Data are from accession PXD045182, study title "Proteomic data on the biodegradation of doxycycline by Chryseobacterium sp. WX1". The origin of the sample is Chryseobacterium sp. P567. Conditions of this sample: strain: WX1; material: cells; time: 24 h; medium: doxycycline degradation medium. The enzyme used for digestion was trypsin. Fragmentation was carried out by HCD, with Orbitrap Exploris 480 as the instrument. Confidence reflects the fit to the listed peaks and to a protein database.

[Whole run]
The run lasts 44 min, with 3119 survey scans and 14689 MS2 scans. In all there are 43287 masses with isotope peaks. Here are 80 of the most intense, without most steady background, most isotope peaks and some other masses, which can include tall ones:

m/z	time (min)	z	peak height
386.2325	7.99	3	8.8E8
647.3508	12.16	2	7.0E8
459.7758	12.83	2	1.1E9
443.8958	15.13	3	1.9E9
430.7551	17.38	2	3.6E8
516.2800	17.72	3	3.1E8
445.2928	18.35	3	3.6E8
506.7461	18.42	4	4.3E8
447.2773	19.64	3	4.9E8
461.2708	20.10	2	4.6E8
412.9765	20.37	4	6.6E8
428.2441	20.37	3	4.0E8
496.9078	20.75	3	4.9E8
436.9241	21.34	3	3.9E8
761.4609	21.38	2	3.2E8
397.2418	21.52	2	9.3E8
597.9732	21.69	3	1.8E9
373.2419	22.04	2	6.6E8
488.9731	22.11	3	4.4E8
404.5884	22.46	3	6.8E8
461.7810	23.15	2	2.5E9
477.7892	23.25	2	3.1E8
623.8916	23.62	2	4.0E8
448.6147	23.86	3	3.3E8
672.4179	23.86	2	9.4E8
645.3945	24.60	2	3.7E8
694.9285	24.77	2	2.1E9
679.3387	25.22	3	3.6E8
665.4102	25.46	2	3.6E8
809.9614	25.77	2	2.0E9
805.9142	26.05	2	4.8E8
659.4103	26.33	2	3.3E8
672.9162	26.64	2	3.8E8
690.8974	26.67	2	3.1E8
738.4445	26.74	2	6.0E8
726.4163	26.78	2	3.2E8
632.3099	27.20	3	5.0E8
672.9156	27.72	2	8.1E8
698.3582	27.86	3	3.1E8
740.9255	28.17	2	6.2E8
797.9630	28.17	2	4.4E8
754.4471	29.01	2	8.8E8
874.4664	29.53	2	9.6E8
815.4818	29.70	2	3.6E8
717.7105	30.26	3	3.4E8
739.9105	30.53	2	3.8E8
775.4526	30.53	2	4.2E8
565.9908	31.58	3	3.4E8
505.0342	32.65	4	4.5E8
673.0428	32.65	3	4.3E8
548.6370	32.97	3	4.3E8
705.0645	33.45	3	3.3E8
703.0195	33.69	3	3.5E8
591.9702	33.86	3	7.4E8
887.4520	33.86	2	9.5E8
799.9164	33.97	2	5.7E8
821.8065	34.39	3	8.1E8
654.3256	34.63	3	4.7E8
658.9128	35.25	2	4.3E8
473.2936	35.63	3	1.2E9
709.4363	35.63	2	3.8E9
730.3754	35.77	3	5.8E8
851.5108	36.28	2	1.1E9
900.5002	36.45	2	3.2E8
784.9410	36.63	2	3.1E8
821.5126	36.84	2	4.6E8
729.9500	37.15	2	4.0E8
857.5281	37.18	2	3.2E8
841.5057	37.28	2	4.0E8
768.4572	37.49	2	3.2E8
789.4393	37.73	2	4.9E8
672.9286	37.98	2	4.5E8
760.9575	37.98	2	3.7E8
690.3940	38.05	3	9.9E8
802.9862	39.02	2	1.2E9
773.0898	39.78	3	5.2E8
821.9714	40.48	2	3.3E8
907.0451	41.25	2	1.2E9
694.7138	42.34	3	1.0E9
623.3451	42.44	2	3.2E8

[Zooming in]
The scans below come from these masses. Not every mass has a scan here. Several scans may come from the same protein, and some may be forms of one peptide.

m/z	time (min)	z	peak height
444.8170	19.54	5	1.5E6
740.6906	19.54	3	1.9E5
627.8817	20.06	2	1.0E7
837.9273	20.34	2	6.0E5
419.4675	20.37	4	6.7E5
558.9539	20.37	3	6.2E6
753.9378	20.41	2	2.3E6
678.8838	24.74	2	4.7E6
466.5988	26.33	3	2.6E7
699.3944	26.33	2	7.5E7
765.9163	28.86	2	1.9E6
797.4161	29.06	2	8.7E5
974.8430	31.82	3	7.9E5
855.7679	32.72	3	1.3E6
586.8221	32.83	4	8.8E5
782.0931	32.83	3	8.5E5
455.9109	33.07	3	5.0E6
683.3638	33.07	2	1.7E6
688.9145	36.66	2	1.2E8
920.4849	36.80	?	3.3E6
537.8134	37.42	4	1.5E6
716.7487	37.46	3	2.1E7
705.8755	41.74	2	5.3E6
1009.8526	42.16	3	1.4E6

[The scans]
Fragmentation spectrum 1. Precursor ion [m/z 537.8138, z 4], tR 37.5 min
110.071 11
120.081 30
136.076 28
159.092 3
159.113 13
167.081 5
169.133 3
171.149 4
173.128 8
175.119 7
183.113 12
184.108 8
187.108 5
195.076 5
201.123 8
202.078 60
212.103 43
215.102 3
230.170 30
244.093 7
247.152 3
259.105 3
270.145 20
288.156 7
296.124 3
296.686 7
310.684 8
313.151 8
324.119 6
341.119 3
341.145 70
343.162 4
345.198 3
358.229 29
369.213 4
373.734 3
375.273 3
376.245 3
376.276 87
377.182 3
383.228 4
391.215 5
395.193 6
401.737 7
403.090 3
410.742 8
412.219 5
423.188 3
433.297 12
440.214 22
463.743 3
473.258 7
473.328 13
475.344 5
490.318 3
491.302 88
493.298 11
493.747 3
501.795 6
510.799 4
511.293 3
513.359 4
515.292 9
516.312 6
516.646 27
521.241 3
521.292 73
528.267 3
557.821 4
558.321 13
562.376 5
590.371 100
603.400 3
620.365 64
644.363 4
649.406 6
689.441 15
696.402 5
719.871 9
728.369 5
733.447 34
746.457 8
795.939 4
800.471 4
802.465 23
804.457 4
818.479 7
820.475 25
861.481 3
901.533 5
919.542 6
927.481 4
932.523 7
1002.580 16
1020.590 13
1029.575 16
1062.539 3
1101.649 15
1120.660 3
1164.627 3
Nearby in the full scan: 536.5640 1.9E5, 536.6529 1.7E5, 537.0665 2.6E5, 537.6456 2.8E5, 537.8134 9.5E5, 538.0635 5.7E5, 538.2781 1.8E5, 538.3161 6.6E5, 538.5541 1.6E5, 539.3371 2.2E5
Fragment annotation:
376.28 y1
491.30 y2
590.37 y3
689.44 y4
818.48 y5
932.52 y6
1029.58 y7
515.29 y7²⁺
358.23 b1
521.29 b2
620.37 b3
733.45 b4
820.48 b5
919.54 b6
1020.59 b7
800.47 y5-H2O
802.47 b5-H2O
901.53 b6-H2O
1002.58 b7-H2O
1101.65 b8-H2O
493.30 a2
159.11 SV-CO internal
173.13 LS-CO internal
183.11 LS-H2O internal
184.11 PN-CO internal
187.11 SV internal
201.12 LS internal
212.10 PN internal
215.10 VD internal
244.09 NE internal
270.15 SVT-H2O internal
288.16 SVT internal
341.15 PNE internal
343.16 NEV internal
412.22 TVPN internal
440.21 VPNE internal
136.08 imm. Y
230.17 tag ion
Best hit: (+229.16)-QYVLSVTVPNEVVDK(+229.16) - 99%
From: SnoaL-like domain-containing protein (EU348_09390, A0A411DM73, Chryseobacterium indologenes)

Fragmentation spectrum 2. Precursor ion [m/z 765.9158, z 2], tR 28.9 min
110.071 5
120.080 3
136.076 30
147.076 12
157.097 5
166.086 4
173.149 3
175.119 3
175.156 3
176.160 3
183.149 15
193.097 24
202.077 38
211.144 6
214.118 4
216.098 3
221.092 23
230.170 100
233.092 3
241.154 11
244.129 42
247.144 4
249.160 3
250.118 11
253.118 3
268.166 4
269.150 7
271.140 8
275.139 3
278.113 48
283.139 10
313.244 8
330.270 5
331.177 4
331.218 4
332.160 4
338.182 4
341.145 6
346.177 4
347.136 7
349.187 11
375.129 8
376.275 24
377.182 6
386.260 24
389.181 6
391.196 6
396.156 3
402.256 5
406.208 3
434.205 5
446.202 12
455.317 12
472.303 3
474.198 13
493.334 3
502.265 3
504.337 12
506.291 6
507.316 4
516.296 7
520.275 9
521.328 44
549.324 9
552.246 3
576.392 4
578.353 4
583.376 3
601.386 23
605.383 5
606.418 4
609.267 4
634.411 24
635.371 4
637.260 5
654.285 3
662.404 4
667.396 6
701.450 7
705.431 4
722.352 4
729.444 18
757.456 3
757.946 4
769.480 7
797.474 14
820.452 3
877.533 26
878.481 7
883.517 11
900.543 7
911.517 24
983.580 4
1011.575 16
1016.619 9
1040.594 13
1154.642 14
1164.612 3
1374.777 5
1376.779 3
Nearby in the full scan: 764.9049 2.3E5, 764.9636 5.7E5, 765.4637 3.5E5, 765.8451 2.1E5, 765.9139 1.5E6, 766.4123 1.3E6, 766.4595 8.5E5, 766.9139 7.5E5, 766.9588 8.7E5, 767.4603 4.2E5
Fragment annotation:
147.08 y1
244.13 y2
601.39 y3
877.53 y5
1040.59 y6
1154.64 y7
221.09 b2
278.11 b3
377.18 b4
654.29 b6
583.38 y3-H2O
474.20 b5-NH3
637.26 b6-NH3
193.10 a2
250.12 a3
349.19 a4
271.14 GVN internal
391.20 NYI internal
434.21 YGVN internal
634.41 IYK(+229.16) internal
797.47 YIYK(+229.16) internal
136.08 imm. Y
230.17 tag ion
Best hit: GYGVNYIYK(+229.16)PQ - 90%
From: DUF4595 domain-containing protein (EU348_17445, A0A411DR71, Chryseobacterium indologenes)

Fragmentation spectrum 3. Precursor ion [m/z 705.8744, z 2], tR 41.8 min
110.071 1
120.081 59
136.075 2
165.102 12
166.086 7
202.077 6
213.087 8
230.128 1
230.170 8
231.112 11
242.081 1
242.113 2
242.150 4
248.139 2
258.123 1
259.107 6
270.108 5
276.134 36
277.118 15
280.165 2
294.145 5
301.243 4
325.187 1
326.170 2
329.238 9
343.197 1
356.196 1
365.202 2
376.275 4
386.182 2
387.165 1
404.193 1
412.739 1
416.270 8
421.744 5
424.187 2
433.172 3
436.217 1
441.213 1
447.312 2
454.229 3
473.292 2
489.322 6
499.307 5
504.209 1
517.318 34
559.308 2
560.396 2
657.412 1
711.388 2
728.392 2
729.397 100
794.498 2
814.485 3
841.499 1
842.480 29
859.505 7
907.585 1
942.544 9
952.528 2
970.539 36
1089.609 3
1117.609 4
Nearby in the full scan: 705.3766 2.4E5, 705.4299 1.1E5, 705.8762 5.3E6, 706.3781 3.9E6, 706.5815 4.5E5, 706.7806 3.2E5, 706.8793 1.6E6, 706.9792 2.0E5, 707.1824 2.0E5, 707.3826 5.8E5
Fragment annotation:
166.09 y1
294.15 y2
441.21 y3
329.24 b1
416.27 b2
517.32 b3
729.40 b5
842.48 b6
970.54 b7
1117.61 b8
276.13 y2-H2O
277.12 y2-NH3
424.19 y3-NH3
499.31 b3-H2O
711.39 b5-H2O
952.53 b7-H2O
301.24 a1
489.32 a3
814.49 a6
942.54 a7
1089.61 a8
213.09 PD internal
242.15 LQ internal
326.17 PDL internal
404.19 QFQ internal
454.23 PDLQ internal
120.08 imm. F
230.17 tag ion
Best hit: (+229.16)-VSTPDLQFQF - 99%
From: Acyl-ACP desaturase (EG352_01820, A0A1Z3W039, Chryseobacterium indologenes)

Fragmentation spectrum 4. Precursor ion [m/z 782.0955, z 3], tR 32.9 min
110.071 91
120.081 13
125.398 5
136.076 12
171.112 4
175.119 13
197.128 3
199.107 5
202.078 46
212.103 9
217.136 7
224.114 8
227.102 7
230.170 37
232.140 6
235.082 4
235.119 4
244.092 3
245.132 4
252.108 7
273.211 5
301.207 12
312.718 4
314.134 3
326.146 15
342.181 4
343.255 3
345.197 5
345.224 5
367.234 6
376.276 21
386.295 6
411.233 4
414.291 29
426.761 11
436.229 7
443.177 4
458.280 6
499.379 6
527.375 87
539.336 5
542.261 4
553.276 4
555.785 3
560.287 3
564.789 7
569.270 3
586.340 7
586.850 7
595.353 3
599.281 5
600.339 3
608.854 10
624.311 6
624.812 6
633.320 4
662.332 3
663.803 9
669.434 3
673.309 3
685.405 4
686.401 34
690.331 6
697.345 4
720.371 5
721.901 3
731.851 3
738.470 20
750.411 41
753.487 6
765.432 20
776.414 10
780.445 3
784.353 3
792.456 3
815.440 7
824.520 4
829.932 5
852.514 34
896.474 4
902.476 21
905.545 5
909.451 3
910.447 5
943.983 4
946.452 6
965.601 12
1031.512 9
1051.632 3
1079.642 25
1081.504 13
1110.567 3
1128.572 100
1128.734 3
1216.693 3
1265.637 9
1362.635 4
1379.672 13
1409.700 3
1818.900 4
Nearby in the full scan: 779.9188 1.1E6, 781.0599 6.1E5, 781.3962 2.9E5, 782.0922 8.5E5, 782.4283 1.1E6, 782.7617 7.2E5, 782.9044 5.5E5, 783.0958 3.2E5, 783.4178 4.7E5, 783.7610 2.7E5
Fragment annotation:
175.12 y1
232.14 y2
345.22 y3
686.40 y6
815.44 y7
902.48 y8
1031.51 y9
1128.57 y10
564.79 y10²⁺
1265.64 y11
633.32 y11²⁺
1379.67 y12
909.45 y16²⁺
301.21 b1
414.29 b2
527.38 b3
738.47 b5
852.51 b6
965.60 b7
1079.64 b8
1216.69 b9
608.85 b9²⁺
721.90 b11²⁺
829.93 b13²⁺
943.98 b15²⁺
1110.57 y10-H2O
555.79 y10-H2O²⁺
624.31 y11-H2O²⁺
1362.64 y12-NH3
600.34 b9-NH3²⁺
273.21 a1
386.30 a2
499.38 a3
824.52 a6
776.41 precursor-NH3³⁺
171.11 IG internal
199.11 PE-CO internal
212.10 PN internal
217.14 MI-CO internal
224.11 NH-CO internal
227.10 PE internal
235.12 HP internal
245.13 MI internal
252.11 NH internal
314.13 PES internal
326.15 PNN internal
443.18 PESE internal
553.28 PNNIN internal
690.33 PNNINH internal
110.07 imm. H
230.17 tag ion
624.81 y11-H2O²⁺ 13C
Best hit: (+229.16)-AIIPNNINHPESEPMIIGR - 99%
From: Phosphomethylpyrimidine synthase (thiC, A0A411DNY9, Chryseobacterium indologenes)

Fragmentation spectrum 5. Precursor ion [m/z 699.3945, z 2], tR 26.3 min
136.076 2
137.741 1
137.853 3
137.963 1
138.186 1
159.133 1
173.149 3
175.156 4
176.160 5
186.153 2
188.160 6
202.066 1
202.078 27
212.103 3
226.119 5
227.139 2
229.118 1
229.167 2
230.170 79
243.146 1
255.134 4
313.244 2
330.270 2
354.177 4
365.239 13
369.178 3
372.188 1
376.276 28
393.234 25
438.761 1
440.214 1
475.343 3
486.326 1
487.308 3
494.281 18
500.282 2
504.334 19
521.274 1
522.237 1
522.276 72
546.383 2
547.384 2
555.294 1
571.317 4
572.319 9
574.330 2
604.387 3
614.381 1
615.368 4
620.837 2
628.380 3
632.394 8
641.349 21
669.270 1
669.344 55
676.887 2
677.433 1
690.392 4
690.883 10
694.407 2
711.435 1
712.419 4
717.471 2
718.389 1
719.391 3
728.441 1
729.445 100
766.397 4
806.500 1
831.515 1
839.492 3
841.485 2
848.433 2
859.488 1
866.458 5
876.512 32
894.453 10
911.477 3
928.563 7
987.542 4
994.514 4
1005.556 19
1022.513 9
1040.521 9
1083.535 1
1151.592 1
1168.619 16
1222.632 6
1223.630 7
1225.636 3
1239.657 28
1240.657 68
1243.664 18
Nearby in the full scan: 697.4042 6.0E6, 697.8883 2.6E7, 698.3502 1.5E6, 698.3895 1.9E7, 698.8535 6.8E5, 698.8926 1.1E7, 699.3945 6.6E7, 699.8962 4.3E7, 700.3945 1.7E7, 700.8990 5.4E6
Fragment annotation:
376.28 y1
504.33 y2
632.39 y3
729.45 y4
876.51 y5
438.76 y5²⁺
1005.56 y6
393.23 b1
522.28 b2
669.34 b3
766.40 b4
894.45 b5
1022.51 b6
486.33 y2-H2O
487.31 y2-NH3
614.38 y3-H2O
615.37 y3-NH3
711.44 y4-H2O
712.42 y4-NH3
859.49 y5-NH3
987.54 y6-H2O
365.24 a1
494.28 a2
641.35 a3
866.46 a5
994.51 a6
690.39 precursor-H2O²⁺
690.88 precursor-NH3²⁺
226.12 PQ internal
354.18 PQQ internal
136.08 imm. Y
230.17 tag ion
Best hit: (+229.16)-YEFPQQK(+229.16) - 99%
From: Glycoside hydrolase family 97 protein (EU348_09380, A0A411DLZ4, Chryseobacterium indologenes)

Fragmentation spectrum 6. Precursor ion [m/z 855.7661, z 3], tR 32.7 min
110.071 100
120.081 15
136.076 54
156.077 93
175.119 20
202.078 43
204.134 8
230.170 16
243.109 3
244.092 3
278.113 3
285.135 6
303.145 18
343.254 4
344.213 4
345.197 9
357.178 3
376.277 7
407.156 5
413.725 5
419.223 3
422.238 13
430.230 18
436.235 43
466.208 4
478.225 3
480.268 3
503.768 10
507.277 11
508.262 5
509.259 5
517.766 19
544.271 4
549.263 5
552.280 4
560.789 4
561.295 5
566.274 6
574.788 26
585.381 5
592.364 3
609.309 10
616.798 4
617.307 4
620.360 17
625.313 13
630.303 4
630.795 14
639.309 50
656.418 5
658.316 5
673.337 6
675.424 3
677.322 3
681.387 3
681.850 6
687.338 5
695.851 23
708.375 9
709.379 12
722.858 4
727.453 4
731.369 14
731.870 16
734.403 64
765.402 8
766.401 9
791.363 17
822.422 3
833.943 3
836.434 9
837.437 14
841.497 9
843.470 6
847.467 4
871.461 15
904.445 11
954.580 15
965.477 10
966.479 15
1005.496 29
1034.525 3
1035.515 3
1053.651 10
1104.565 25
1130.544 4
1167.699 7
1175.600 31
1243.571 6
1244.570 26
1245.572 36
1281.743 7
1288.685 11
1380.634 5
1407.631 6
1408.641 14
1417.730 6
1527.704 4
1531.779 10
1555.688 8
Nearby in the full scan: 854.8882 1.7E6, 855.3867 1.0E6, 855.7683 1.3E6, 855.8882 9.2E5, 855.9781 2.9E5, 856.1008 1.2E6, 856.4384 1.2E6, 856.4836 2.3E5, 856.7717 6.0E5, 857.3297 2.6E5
Fragment annotation:
175.12 y1
478.23 y4
549.26 y5
677.32 y6
791.36 y7
904.45 y8
1005.50 y9
1104.57 y10
1175.60 y11
1288.69 y12
1417.73 y13
1531.78 y14
344.21 b1
507.28 b2
620.36 b3
734.40 b4
871.46 b5
436.24 b5²⁺
1034.53 b6
517.77 b6²⁺
574.79 b7²⁺
639.31 b8²⁺
695.85 b9²⁺
731.37 b10²⁺
544.27 y10-NH3²⁺
566.27 b7-NH3²⁺
630.30 b8-H2O²⁺
630.80 b8-NH3²⁺
687.34 b9-NH3²⁺
722.86 b10-NH3²⁺
822.42 b12-H2O²⁺
592.36 a3
843.47 a5
243.11 NQ internal
244.09 NE internal
278.11 YN internal
357.18 NEL internal
407.16 YNE internal
110.07 imm. H
136.08 imm. Y
230.17 tag ion
731.87 b10²⁺ 13C
Best hit: (+229.16)-NYINHYNELAVTLNQASTDR - 99%
From: Glycoside hydrolase family 97 protein (EU348_09380, A0A411DLZ4, Chryseobacterium indologenes)

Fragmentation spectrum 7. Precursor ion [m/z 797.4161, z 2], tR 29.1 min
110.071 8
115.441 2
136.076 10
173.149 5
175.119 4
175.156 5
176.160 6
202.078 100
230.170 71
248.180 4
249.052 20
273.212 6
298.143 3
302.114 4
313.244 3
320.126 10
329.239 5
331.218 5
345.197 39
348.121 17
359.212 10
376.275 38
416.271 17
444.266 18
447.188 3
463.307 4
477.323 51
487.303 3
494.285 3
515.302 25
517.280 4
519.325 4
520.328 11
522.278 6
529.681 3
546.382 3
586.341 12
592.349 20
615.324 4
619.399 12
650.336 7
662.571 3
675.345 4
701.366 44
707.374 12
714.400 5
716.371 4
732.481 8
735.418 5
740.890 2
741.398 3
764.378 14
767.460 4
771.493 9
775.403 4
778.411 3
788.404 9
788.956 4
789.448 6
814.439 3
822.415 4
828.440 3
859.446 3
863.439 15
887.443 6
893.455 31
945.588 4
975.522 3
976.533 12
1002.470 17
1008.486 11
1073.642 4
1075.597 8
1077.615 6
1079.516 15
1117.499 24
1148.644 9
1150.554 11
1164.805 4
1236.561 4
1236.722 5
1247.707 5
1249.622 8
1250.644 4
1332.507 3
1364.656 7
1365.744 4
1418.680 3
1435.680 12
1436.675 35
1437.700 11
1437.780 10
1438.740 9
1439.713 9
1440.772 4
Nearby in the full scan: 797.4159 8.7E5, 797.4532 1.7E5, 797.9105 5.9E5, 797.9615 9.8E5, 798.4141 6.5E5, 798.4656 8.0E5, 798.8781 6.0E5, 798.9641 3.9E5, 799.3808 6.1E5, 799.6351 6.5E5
Fragment annotation:
376.28 y1
477.32 y2
592.35 y3
707.37 y4
893.46 y5
1008.49 y6
1079.52 y7
1150.55 y8
1249.62 y9
345.20 b1
444.27 b2
515.30 b3
586.34 b4
701.37 b5
887.44 b6
1002.47 b7
1117.50 b8
416.27 a2
487.30 a3
859.45 a6
788.40 precursor-H2O²⁺
230.17 tag ion
Best hit: (+229.16)-DVAADWDDTK(+229.16) - 90%
From: Glycoside hydrolase family 97 protein (EU348_09380, A0A411DLZ4, Chryseobacterium indologenes)
Likely also present: (+229.16)-EYQNVIVGSK(+229.16) (2+, m/z 797.96): y2 463.31, y3 520.33, b2 522.28, y4 619.40, b3 650.34, y5 732.48, b4 764.38, y7 945.59, b6 976.53, b7 1075.60

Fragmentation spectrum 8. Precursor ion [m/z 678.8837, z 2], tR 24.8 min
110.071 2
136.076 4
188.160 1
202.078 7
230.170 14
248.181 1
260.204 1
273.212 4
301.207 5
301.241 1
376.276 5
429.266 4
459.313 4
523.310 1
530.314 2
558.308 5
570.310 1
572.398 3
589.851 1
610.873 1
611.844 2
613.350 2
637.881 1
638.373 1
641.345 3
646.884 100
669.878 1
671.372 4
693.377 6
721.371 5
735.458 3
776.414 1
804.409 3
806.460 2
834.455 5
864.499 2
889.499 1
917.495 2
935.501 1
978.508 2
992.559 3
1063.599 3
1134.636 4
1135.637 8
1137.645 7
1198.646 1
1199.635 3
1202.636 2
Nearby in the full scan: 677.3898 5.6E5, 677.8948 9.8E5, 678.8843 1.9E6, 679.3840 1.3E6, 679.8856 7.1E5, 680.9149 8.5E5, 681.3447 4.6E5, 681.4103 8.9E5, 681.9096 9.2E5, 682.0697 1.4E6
Fragment annotation:
376.28 y1
523.31 y2
301.21 b1
429.27 b2
558.31 b3
721.37 b4
834.46 b5
459.31 y2-CH4SO
572.40 y3-CH4SO
735.46 y4-CH4SO
864.50 y5-CH4SO
992.56 y6-CH4SO
917.50 b6-CH4SO
273.21 a1
530.31 a3
693.38 a4
806.46 a5
646.88 precursor-CH4SO²⁺
669.88 precursor-H2O²⁺
136.08 imm. Y
230.17 tag ion
Best hit: (+229.16)-AQEYLM(+15.99)K(+229.16) - 99%
From: Acyl-ACP desaturase (EG352_01820, A0A1Z3W039, Chryseobacterium indologenes)

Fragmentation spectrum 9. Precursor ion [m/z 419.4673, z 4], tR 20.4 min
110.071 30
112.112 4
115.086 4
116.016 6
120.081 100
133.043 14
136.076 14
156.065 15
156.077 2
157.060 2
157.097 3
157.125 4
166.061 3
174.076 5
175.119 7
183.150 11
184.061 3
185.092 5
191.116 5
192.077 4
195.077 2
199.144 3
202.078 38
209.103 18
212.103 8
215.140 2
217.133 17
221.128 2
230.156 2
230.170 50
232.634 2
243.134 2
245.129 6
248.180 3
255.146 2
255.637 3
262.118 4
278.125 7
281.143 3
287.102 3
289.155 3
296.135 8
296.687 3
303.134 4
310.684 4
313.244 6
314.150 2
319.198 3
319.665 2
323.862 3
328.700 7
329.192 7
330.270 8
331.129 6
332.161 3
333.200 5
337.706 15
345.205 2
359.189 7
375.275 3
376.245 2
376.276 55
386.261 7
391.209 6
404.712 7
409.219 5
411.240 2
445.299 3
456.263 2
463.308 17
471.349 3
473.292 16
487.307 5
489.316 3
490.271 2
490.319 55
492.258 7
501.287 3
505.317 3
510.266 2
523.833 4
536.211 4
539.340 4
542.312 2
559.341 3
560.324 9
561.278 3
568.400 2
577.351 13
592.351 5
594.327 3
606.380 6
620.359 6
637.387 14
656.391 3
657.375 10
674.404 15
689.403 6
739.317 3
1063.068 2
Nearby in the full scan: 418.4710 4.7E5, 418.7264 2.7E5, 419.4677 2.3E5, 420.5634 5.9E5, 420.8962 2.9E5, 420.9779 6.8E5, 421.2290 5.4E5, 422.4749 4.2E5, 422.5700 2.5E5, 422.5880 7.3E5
Fragment annotation:
376.28 y1
463.31 y2
577.35 y3
674.40 y4
337.71 y4²⁺
411.24 y5²⁺
209.10 b2
296.14 b3
409.22 b4
510.27 b5
255.64 b5²⁺
445.30 y2-H2O
559.34 y3-H2O
560.32 y3-NH3
656.39 y4-H2O
657.38 y4-NH3
328.70 y4-H2O²⁺
329.19 y4-NH3²⁺
278.13 b3-H2O
391.21 b4-H2O
492.26 b5-H2O
739.32 b7-H2O
157.10 SP-CO internal
185.09 SP internal
212.10 PN internal
215.14 IT internal
217.13 PF-CO internal
245.13 PF internal
314.15 SPF-H2O internal
332.16 SPF internal
110.07 imm. H
120.08 imm. F
133.04 imm. C(cam)
230.17 tag ion
Best hit: AHSITC(+57.02)SPFPNSK(+229.16) - 99%
From: Phosphomethylpyrimidine synthase (thiC, A0A411DNY9, Chryseobacterium indologenes)

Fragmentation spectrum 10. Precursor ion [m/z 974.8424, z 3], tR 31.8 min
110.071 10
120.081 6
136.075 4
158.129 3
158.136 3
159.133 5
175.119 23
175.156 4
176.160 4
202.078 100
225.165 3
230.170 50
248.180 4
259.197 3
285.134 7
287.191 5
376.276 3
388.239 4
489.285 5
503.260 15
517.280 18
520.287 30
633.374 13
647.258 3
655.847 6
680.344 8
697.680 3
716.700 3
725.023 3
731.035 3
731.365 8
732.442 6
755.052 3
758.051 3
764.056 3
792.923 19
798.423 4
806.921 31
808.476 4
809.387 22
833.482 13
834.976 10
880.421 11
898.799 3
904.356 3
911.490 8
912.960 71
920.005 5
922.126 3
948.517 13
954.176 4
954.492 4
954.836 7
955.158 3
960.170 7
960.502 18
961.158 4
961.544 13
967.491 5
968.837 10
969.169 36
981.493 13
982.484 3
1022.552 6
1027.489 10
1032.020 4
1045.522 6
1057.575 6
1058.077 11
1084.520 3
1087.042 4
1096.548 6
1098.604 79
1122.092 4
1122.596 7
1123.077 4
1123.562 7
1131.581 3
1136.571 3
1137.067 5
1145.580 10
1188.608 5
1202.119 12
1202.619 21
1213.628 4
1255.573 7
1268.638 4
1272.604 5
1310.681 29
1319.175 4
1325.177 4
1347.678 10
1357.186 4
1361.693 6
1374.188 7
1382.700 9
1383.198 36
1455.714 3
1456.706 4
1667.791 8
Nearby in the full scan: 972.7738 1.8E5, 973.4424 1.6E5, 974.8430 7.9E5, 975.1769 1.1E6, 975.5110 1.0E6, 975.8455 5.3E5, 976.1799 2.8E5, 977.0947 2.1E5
Fragment annotation:
175.12 y1
520.29 y4
633.37 y5
732.44 y6
833.48 y7
961.54 y8
1098.60 y9
1213.63 y10
1310.68 y11
655.85 y11²⁺
920.01 y14²⁺
948.52 y15²⁺
1057.58 y17²⁺
1122.09 y18²⁺
287.19 b1
388.24 b2
517.28 b3
680.34 b4
809.39 b5
880.42 b6
1027.49 b7
1084.52 b8
1255.57 b10
806.92 b11²⁺
912.96 b13²⁺
981.49 b14²⁺
1045.52 b15²⁺
1145.58 b17²⁺
1202.12 b18²⁺
503.26 y4-NH3
911.49 y14-NH3²⁺
1087.04 b16-H2O²⁺
1136.57 b17-H2O²⁺
1137.07 b17-NH3²⁺
259.20 a1
489.29 a3
968.84 precursor-H2O³⁺
969.17 precursor-NH3³⁺
110.07 imm. H
120.08 imm. F
136.08 imm. Y
230.17 tag ion
1058.08 y17²⁺ 13C
1122.60 y18²⁺ 13C
1202.62 b18²⁺ 13C
Best hit: (+229.16)-GTEYEAFGGNK(+229.16)PDHQTVLPFTR - 99%
From: Glycoside hydrolase family 97 protein (EU348_09380, A0A411DLZ4, Chryseobacterium indologenes)

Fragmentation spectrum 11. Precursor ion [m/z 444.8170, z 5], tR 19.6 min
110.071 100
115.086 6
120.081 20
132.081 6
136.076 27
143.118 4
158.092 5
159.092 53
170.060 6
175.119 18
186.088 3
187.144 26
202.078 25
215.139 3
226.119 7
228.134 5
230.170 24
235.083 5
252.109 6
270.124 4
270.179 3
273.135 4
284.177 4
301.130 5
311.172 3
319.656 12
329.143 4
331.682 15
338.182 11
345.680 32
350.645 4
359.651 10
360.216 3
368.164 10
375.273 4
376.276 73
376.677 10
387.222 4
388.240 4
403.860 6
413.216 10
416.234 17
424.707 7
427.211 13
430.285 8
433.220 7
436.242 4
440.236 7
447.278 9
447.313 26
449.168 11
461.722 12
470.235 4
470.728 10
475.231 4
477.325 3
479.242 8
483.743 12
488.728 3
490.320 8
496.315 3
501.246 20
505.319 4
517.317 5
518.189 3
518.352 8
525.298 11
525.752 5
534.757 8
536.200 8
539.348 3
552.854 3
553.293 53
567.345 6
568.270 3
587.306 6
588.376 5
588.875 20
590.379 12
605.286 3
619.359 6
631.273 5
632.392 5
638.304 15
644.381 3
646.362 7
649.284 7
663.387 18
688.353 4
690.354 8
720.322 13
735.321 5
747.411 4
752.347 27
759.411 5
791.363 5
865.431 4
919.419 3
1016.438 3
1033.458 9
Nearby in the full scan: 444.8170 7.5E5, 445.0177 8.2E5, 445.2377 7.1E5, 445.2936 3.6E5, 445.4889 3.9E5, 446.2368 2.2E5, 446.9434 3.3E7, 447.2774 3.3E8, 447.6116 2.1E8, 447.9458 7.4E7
Fragment annotation:
175.12 y1
338.18 y2
501.25 y3
638.30 y4
319.66 y4²⁺
752.35 y5
376.68 y5²⁺
865.43 y6
433.22 y6²⁺
483.74 y7²⁺
416.23 b2
553.29 b3
690.35 b4
345.68 b4²⁺
427.21 b5²⁺
470.73 b6²⁺
534.76 b7²⁺
158.09 y1-NH3
735.32 y5-NH3
368.16 y5-NH3²⁺
424.71 y6-NH3²⁺
475.23 y7-NH3²⁺
568.27 y8-NH3²⁺
461.72 b6-H2O²⁺
525.75 b7-H2O²⁺
388.24 a2
525.30 a3
187.14 TI-CO internal
215.14 TI internal
228.13 IN internal
252.11 NH internal
273.14 HY-CO internal
301.13 HY internal
110.07 imm. H
136.08 imm. Y
159.09 imm. W
230.17 tag ion
Best hit: (+229.16)-GEHHYSQWTINHYYR - 99%
From: Glycoside hydrolase family 97 protein (EU348_09380, A0A411DLZ4, Chryseobacterium indologenes)

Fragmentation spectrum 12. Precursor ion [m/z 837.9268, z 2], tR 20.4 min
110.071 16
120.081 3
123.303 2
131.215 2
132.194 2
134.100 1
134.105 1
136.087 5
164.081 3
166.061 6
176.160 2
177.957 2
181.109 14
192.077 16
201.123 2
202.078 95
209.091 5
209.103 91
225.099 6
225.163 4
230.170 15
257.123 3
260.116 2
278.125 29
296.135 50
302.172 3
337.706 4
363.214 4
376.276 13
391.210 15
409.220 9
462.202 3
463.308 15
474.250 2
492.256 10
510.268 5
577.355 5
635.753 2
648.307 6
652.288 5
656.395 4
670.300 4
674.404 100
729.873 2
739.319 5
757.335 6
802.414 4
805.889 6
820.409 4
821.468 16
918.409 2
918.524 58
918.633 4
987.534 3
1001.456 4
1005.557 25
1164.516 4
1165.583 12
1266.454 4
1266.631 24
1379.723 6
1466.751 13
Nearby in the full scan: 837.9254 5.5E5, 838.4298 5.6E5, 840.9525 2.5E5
The same neutral mass as scan 9, at another charge and at about the same time. Recurring here: that scan's b2, b3, b4, b5, y1, y2, y3 and y4.
Fragment annotation:
376.28 y1
463.31 y2
577.36 y3
674.40 y4
821.47 y5
918.52 y6
1005.56 y7
1165.58 y8
1266.63 y9
1379.72 y10
1466.75 y11
802.41 y12²⁺
209.10 b2
296.14 b3
409.22 b4
510.27 b5
670.30 b6
757.34 b7
1001.46 b9
656.40 y4-H2O
278.13 b3-H2O
391.21 b4-H2O
492.26 b5-H2O
652.29 b6-H2O
739.32 b7-H2O
181.11 a2
201.12 SI internal
225.10 HS internal
302.17 SIT internal
462.20 SITC(+57.02) internal
110.07 imm. H
120.08 imm. F
230.17 tag ion
Best hit: AHSITC(+57.02)SPFPNSK(+229.16) - 99%
From: Phosphomethylpyrimidine synthase (thiC, A0A411DNY9, Chryseobacterium indologenes)

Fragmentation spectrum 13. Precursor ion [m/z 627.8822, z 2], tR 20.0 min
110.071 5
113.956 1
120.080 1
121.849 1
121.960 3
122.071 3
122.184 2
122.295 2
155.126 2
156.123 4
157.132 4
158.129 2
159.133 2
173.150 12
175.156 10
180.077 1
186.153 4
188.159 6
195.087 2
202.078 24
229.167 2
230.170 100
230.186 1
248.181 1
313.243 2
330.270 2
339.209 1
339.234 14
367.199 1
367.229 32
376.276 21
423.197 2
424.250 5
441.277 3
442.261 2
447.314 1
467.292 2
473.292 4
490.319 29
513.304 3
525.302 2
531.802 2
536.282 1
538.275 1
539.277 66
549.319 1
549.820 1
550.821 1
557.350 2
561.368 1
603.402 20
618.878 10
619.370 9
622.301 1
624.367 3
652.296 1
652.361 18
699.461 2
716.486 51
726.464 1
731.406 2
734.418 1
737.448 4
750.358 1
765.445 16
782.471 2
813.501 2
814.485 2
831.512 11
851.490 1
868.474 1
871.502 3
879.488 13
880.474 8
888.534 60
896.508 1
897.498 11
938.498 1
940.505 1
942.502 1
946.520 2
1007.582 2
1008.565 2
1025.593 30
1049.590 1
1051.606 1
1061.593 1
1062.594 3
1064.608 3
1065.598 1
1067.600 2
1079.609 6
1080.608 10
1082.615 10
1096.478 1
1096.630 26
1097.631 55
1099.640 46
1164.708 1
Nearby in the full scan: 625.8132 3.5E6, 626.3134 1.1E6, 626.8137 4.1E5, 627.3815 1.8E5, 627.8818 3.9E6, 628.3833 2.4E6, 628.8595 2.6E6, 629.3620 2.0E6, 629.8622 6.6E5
Fragment annotation:
376.28 y1
490.32 y2
603.40 y3
716.49 y4
831.51 y5
888.53 y6
367.23 b1
424.25 b2
539.28 b3
652.36 b4
765.45 b5
879.49 b6
473.29 y2-NH3
699.46 y4-NH3
813.50 y5-H2O
814.49 y5-NH3
871.50 y6-NH3
339.23 a1
624.37 a4
737.45 a5
851.49 a6
618.88 precursor-H2O²⁺
619.37 precursor-NH3²⁺
110.07 imm. H
230.17 tag ion
Best hit: (+229.16)-HGDLLNK(+229.16) - 98%
From: Acyl-ACP desaturase (EG352_01820, A0A1Z3W039, Chryseobacterium indologenes)

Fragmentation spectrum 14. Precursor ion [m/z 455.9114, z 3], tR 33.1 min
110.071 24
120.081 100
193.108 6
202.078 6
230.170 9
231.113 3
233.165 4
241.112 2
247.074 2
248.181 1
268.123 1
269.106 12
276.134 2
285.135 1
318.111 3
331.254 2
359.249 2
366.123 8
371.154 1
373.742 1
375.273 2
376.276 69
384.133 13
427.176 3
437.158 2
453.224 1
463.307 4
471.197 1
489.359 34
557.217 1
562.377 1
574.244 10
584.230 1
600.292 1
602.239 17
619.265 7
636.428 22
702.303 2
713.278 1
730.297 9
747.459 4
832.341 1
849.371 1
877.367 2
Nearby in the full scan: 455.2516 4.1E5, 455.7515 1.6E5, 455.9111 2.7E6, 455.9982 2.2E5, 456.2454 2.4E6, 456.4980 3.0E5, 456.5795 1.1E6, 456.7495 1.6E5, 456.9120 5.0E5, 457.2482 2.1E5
Fragment annotation:
376.28 y1
489.36 y2
636.43 y3
269.11 b2
384.13 b3
602.24 b5
730.30 b6
877.37 b7
359.25 y1-NH3
747.46 y4-NH3
366.12 b3-H2O
437.16 b4-H2O
584.23 b5-H2O
241.11 a2
574.24 a5
702.30 a6
849.37 a7
247.07 MD internal
276.13 FQ internal
318.11 MDA internal
110.07 imm. H
120.08 imm. F
230.17 tag ion
Best hit: HMDAFQFIK(+229.16) - 99%
From: Glycoside hydrolase family 97 protein (EU348_09380, A0A411DLZ4, Chryseobacterium indologenes)

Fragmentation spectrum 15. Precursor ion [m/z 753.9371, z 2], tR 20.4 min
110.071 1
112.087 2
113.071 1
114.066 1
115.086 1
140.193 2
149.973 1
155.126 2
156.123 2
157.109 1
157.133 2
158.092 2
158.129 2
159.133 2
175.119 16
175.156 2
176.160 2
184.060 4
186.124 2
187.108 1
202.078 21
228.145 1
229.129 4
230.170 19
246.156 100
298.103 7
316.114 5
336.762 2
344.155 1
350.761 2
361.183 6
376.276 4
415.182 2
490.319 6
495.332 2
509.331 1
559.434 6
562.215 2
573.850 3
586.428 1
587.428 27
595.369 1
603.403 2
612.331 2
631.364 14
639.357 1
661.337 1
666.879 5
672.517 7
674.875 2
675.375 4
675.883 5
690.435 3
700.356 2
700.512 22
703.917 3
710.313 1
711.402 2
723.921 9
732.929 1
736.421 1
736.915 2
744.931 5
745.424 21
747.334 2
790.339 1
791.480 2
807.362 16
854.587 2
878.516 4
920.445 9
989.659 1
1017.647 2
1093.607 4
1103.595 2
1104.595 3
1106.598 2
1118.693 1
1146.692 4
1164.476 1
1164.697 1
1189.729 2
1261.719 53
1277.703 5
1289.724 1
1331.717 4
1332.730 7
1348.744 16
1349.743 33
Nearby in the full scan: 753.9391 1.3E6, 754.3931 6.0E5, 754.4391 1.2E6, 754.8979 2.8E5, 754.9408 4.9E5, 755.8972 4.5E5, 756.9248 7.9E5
Fragment annotation:
175.12 y1
246.16 y2
361.18 y3
710.31 y6
807.36 y7
920.45 y8
587.43 b1
700.51 b2
854.59 b4
1017.65 b5
509.33 b5²⁺
1146.69 b6
573.85 b6²⁺
1261.72 b7
631.36 b7²⁺
666.88 b8²⁺
157.11 y1-H2O
158.09 y1-NH3
228.15 y2-H2O
229.13 y2-NH3
344.16 y3-NH3
790.34 y7-NH3
559.43 a1
672.52 a2
989.66 a5
1118.69 a6
744.93 precursor-H2O²⁺
745.42 precursor-NH3²⁺
298.10 EDA-H2O internal
316.11 EDA internal
562.22 PGYED internal
112.09 imm. R-NH3
230.17 tag ion
Best hit: (+229.16)-K(+229.16)LPGYEDAR - 99%
From: Acyltransferase (EU348_17400, A0A411DRA2, Chryseobacterium indologenes)

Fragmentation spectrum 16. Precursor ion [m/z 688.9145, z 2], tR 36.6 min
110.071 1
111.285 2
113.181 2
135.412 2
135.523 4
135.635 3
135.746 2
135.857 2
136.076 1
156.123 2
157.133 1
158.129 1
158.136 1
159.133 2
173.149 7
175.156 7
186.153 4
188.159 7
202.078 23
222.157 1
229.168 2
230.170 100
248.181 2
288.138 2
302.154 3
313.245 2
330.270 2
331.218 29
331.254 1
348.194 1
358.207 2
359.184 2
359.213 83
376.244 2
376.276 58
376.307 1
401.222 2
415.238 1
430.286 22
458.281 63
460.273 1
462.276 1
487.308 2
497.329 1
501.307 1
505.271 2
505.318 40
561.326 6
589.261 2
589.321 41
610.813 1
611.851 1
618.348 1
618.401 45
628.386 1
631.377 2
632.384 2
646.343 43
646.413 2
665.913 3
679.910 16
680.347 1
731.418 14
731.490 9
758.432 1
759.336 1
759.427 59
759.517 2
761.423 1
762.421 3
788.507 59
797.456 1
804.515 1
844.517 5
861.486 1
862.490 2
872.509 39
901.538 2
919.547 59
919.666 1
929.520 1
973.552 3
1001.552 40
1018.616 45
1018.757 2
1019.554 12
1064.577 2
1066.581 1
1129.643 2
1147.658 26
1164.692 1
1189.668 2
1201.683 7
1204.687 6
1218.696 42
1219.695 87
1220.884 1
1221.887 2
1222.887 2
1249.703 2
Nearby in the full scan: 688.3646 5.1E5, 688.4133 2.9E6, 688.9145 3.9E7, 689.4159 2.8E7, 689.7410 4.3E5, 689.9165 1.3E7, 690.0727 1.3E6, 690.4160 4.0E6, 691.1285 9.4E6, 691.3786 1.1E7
Fragment annotation:
376.28 y1
505.32 y2
618.40 y3
731.49 y4
788.51 y5
919.55 y6
460.27 y6²⁺
1018.62 y7
359.21 b1
458.28 b2
589.32 b3
646.34 b4
759.43 b5
872.51 b6
1001.55 b7
487.31 y2-H2O
901.54 y6-H2O
331.22 a1
430.29 a2
561.33 a3
618.35 a4
844.52 a6
973.55 a7
679.91 precursor-H2O²⁺
288.14 VMG internal
302.15 MGL internal
401.22 VMGL internal
415.24 MGLL internal
230.17 tag ion
Best hit: (+229.16)-EVMGLLEK(+229.16) - 60%; (+229.16)-EVMGILEK(+229.16) - 40%
The sequence fits with Ile and with Leu.
From: Acyl-ACP desaturase (EG352_01820, A0A1Z3W039, Chryseobacterium indologenes)

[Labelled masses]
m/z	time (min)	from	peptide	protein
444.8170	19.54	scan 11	(+229.16)-GEHHYSQWTINHYYR	Glycoside hydrolase family 97 protein (A0A411DLZ4)
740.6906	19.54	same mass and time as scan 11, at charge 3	(+229.16)-GEHHYSQWTINHYYR	Glycoside hydrolase family 97 protein (A0A411DLZ4)
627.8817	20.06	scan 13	(+229.16)-HGDLLNK(+229.16)	Acyl-ACP desaturase (A0A1Z3W039)
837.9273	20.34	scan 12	AHSITC(+57.02)SPFPNSK(+229.16)	thiC
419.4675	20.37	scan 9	AHSITC(+57.02)SPFPNSK(+229.16)	thiC
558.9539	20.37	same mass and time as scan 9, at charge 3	AHSITC(+57.02)SPFPNSK(+229.16)	thiC
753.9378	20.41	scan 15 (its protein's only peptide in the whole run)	(+229.16)-K(+229.16)LPGYEDAR	Acyltransferase (A0A411DRA2) (rests on one peptide)
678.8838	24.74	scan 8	(+229.16)-AQEYLM(+15.99)K(+229.16)	Acyl-ACP desaturase (A0A1Z3W039)
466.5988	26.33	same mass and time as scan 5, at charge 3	(+229.16)-YEFPQQK(+229.16)	Glycoside hydrolase family 97 protein (A0A411DLZ4)
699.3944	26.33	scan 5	(+229.16)-YEFPQQK(+229.16)	Glycoside hydrolase family 97 protein (A0A411DLZ4)
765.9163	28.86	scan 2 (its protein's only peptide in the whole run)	GYGVNYIYK(+229.16)PQ	DUF4595 domain-containing protein (A0A411DR71) (rests on one peptide)
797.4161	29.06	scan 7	(+229.16)-DVAADWDDTK(+229.16)	Glycoside hydrolase family 97 protein (A0A411DLZ4)
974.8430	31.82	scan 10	(+229.16)-GTEYEAFGGNK(+229.16)PDHQTVLPFTR	Glycoside hydrolase family 97 protein (A0A411DLZ4)
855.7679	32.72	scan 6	(+229.16)-NYINHYNELAVTLNQASTDR	Glycoside hydrolase family 97 protein (A0A411DLZ4)
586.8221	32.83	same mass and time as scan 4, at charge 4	(+229.16)-AIIPNNINHPESEPMIIGR	thiC
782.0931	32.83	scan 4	(+229.16)-AIIPNNINHPESEPMIIGR	thiC
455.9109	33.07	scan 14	HMDAFQFIK(+229.16)	Glycoside hydrolase family 97 protein (A0A411DLZ4)
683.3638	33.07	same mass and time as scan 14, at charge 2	HMDAFQFIK(+229.16)	Glycoside hydrolase family 97 protein (A0A411DLZ4)
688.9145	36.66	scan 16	(+229.16)-EVMGLLEK(+229.16) (I or L uncertain)	Acyl-ACP desaturase (A0A1Z3W039)
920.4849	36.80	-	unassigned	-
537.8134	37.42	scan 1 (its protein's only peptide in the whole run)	(+229.16)-QYVLSVTVPNEVVDK(+229.16)	SnoaL-like domain-containing protein (A0A411DM73) (rests on one peptide)
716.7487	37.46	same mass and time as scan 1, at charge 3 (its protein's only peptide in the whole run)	(+229.16)-QYVLSVTVPNEVVDK(+229.16)	SnoaL-like domain-containing protein (A0A411DM73) (rests on one peptide)
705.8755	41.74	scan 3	(+229.16)-VSTPDLQFQF	Acyl-ACP desaturase (A0A1Z3W039)
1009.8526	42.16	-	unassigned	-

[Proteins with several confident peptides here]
- Scans 3, 8, 13 and 16: 4 peptides of Acyl-ACP desaturase (EG352_01820, A0A1Z3W039, Chryseobacterium indologenes). These scans cover residues 9-16, 114-120, 293-299 and 311-320 of its 325 residues.
- Scans 4, 9 and 12: 2 peptides of Phosphomethylpyrimidine synthase (thiC, A0A411DNY9, Chryseobacterium indologenes). These scans cover residues 2-14 and 194-212 of its 603 residues.
- Scans 5, 6, 7, 10, 11 and 14: 6 peptides of Glycoside hydrolase family 97 protein (EU348_09380, A0A411DLZ4, Chryseobacterium indologenes). These scans cover residues 111-130, 147-153, 469-483, 521-542 and 601-619 of its 718 residues.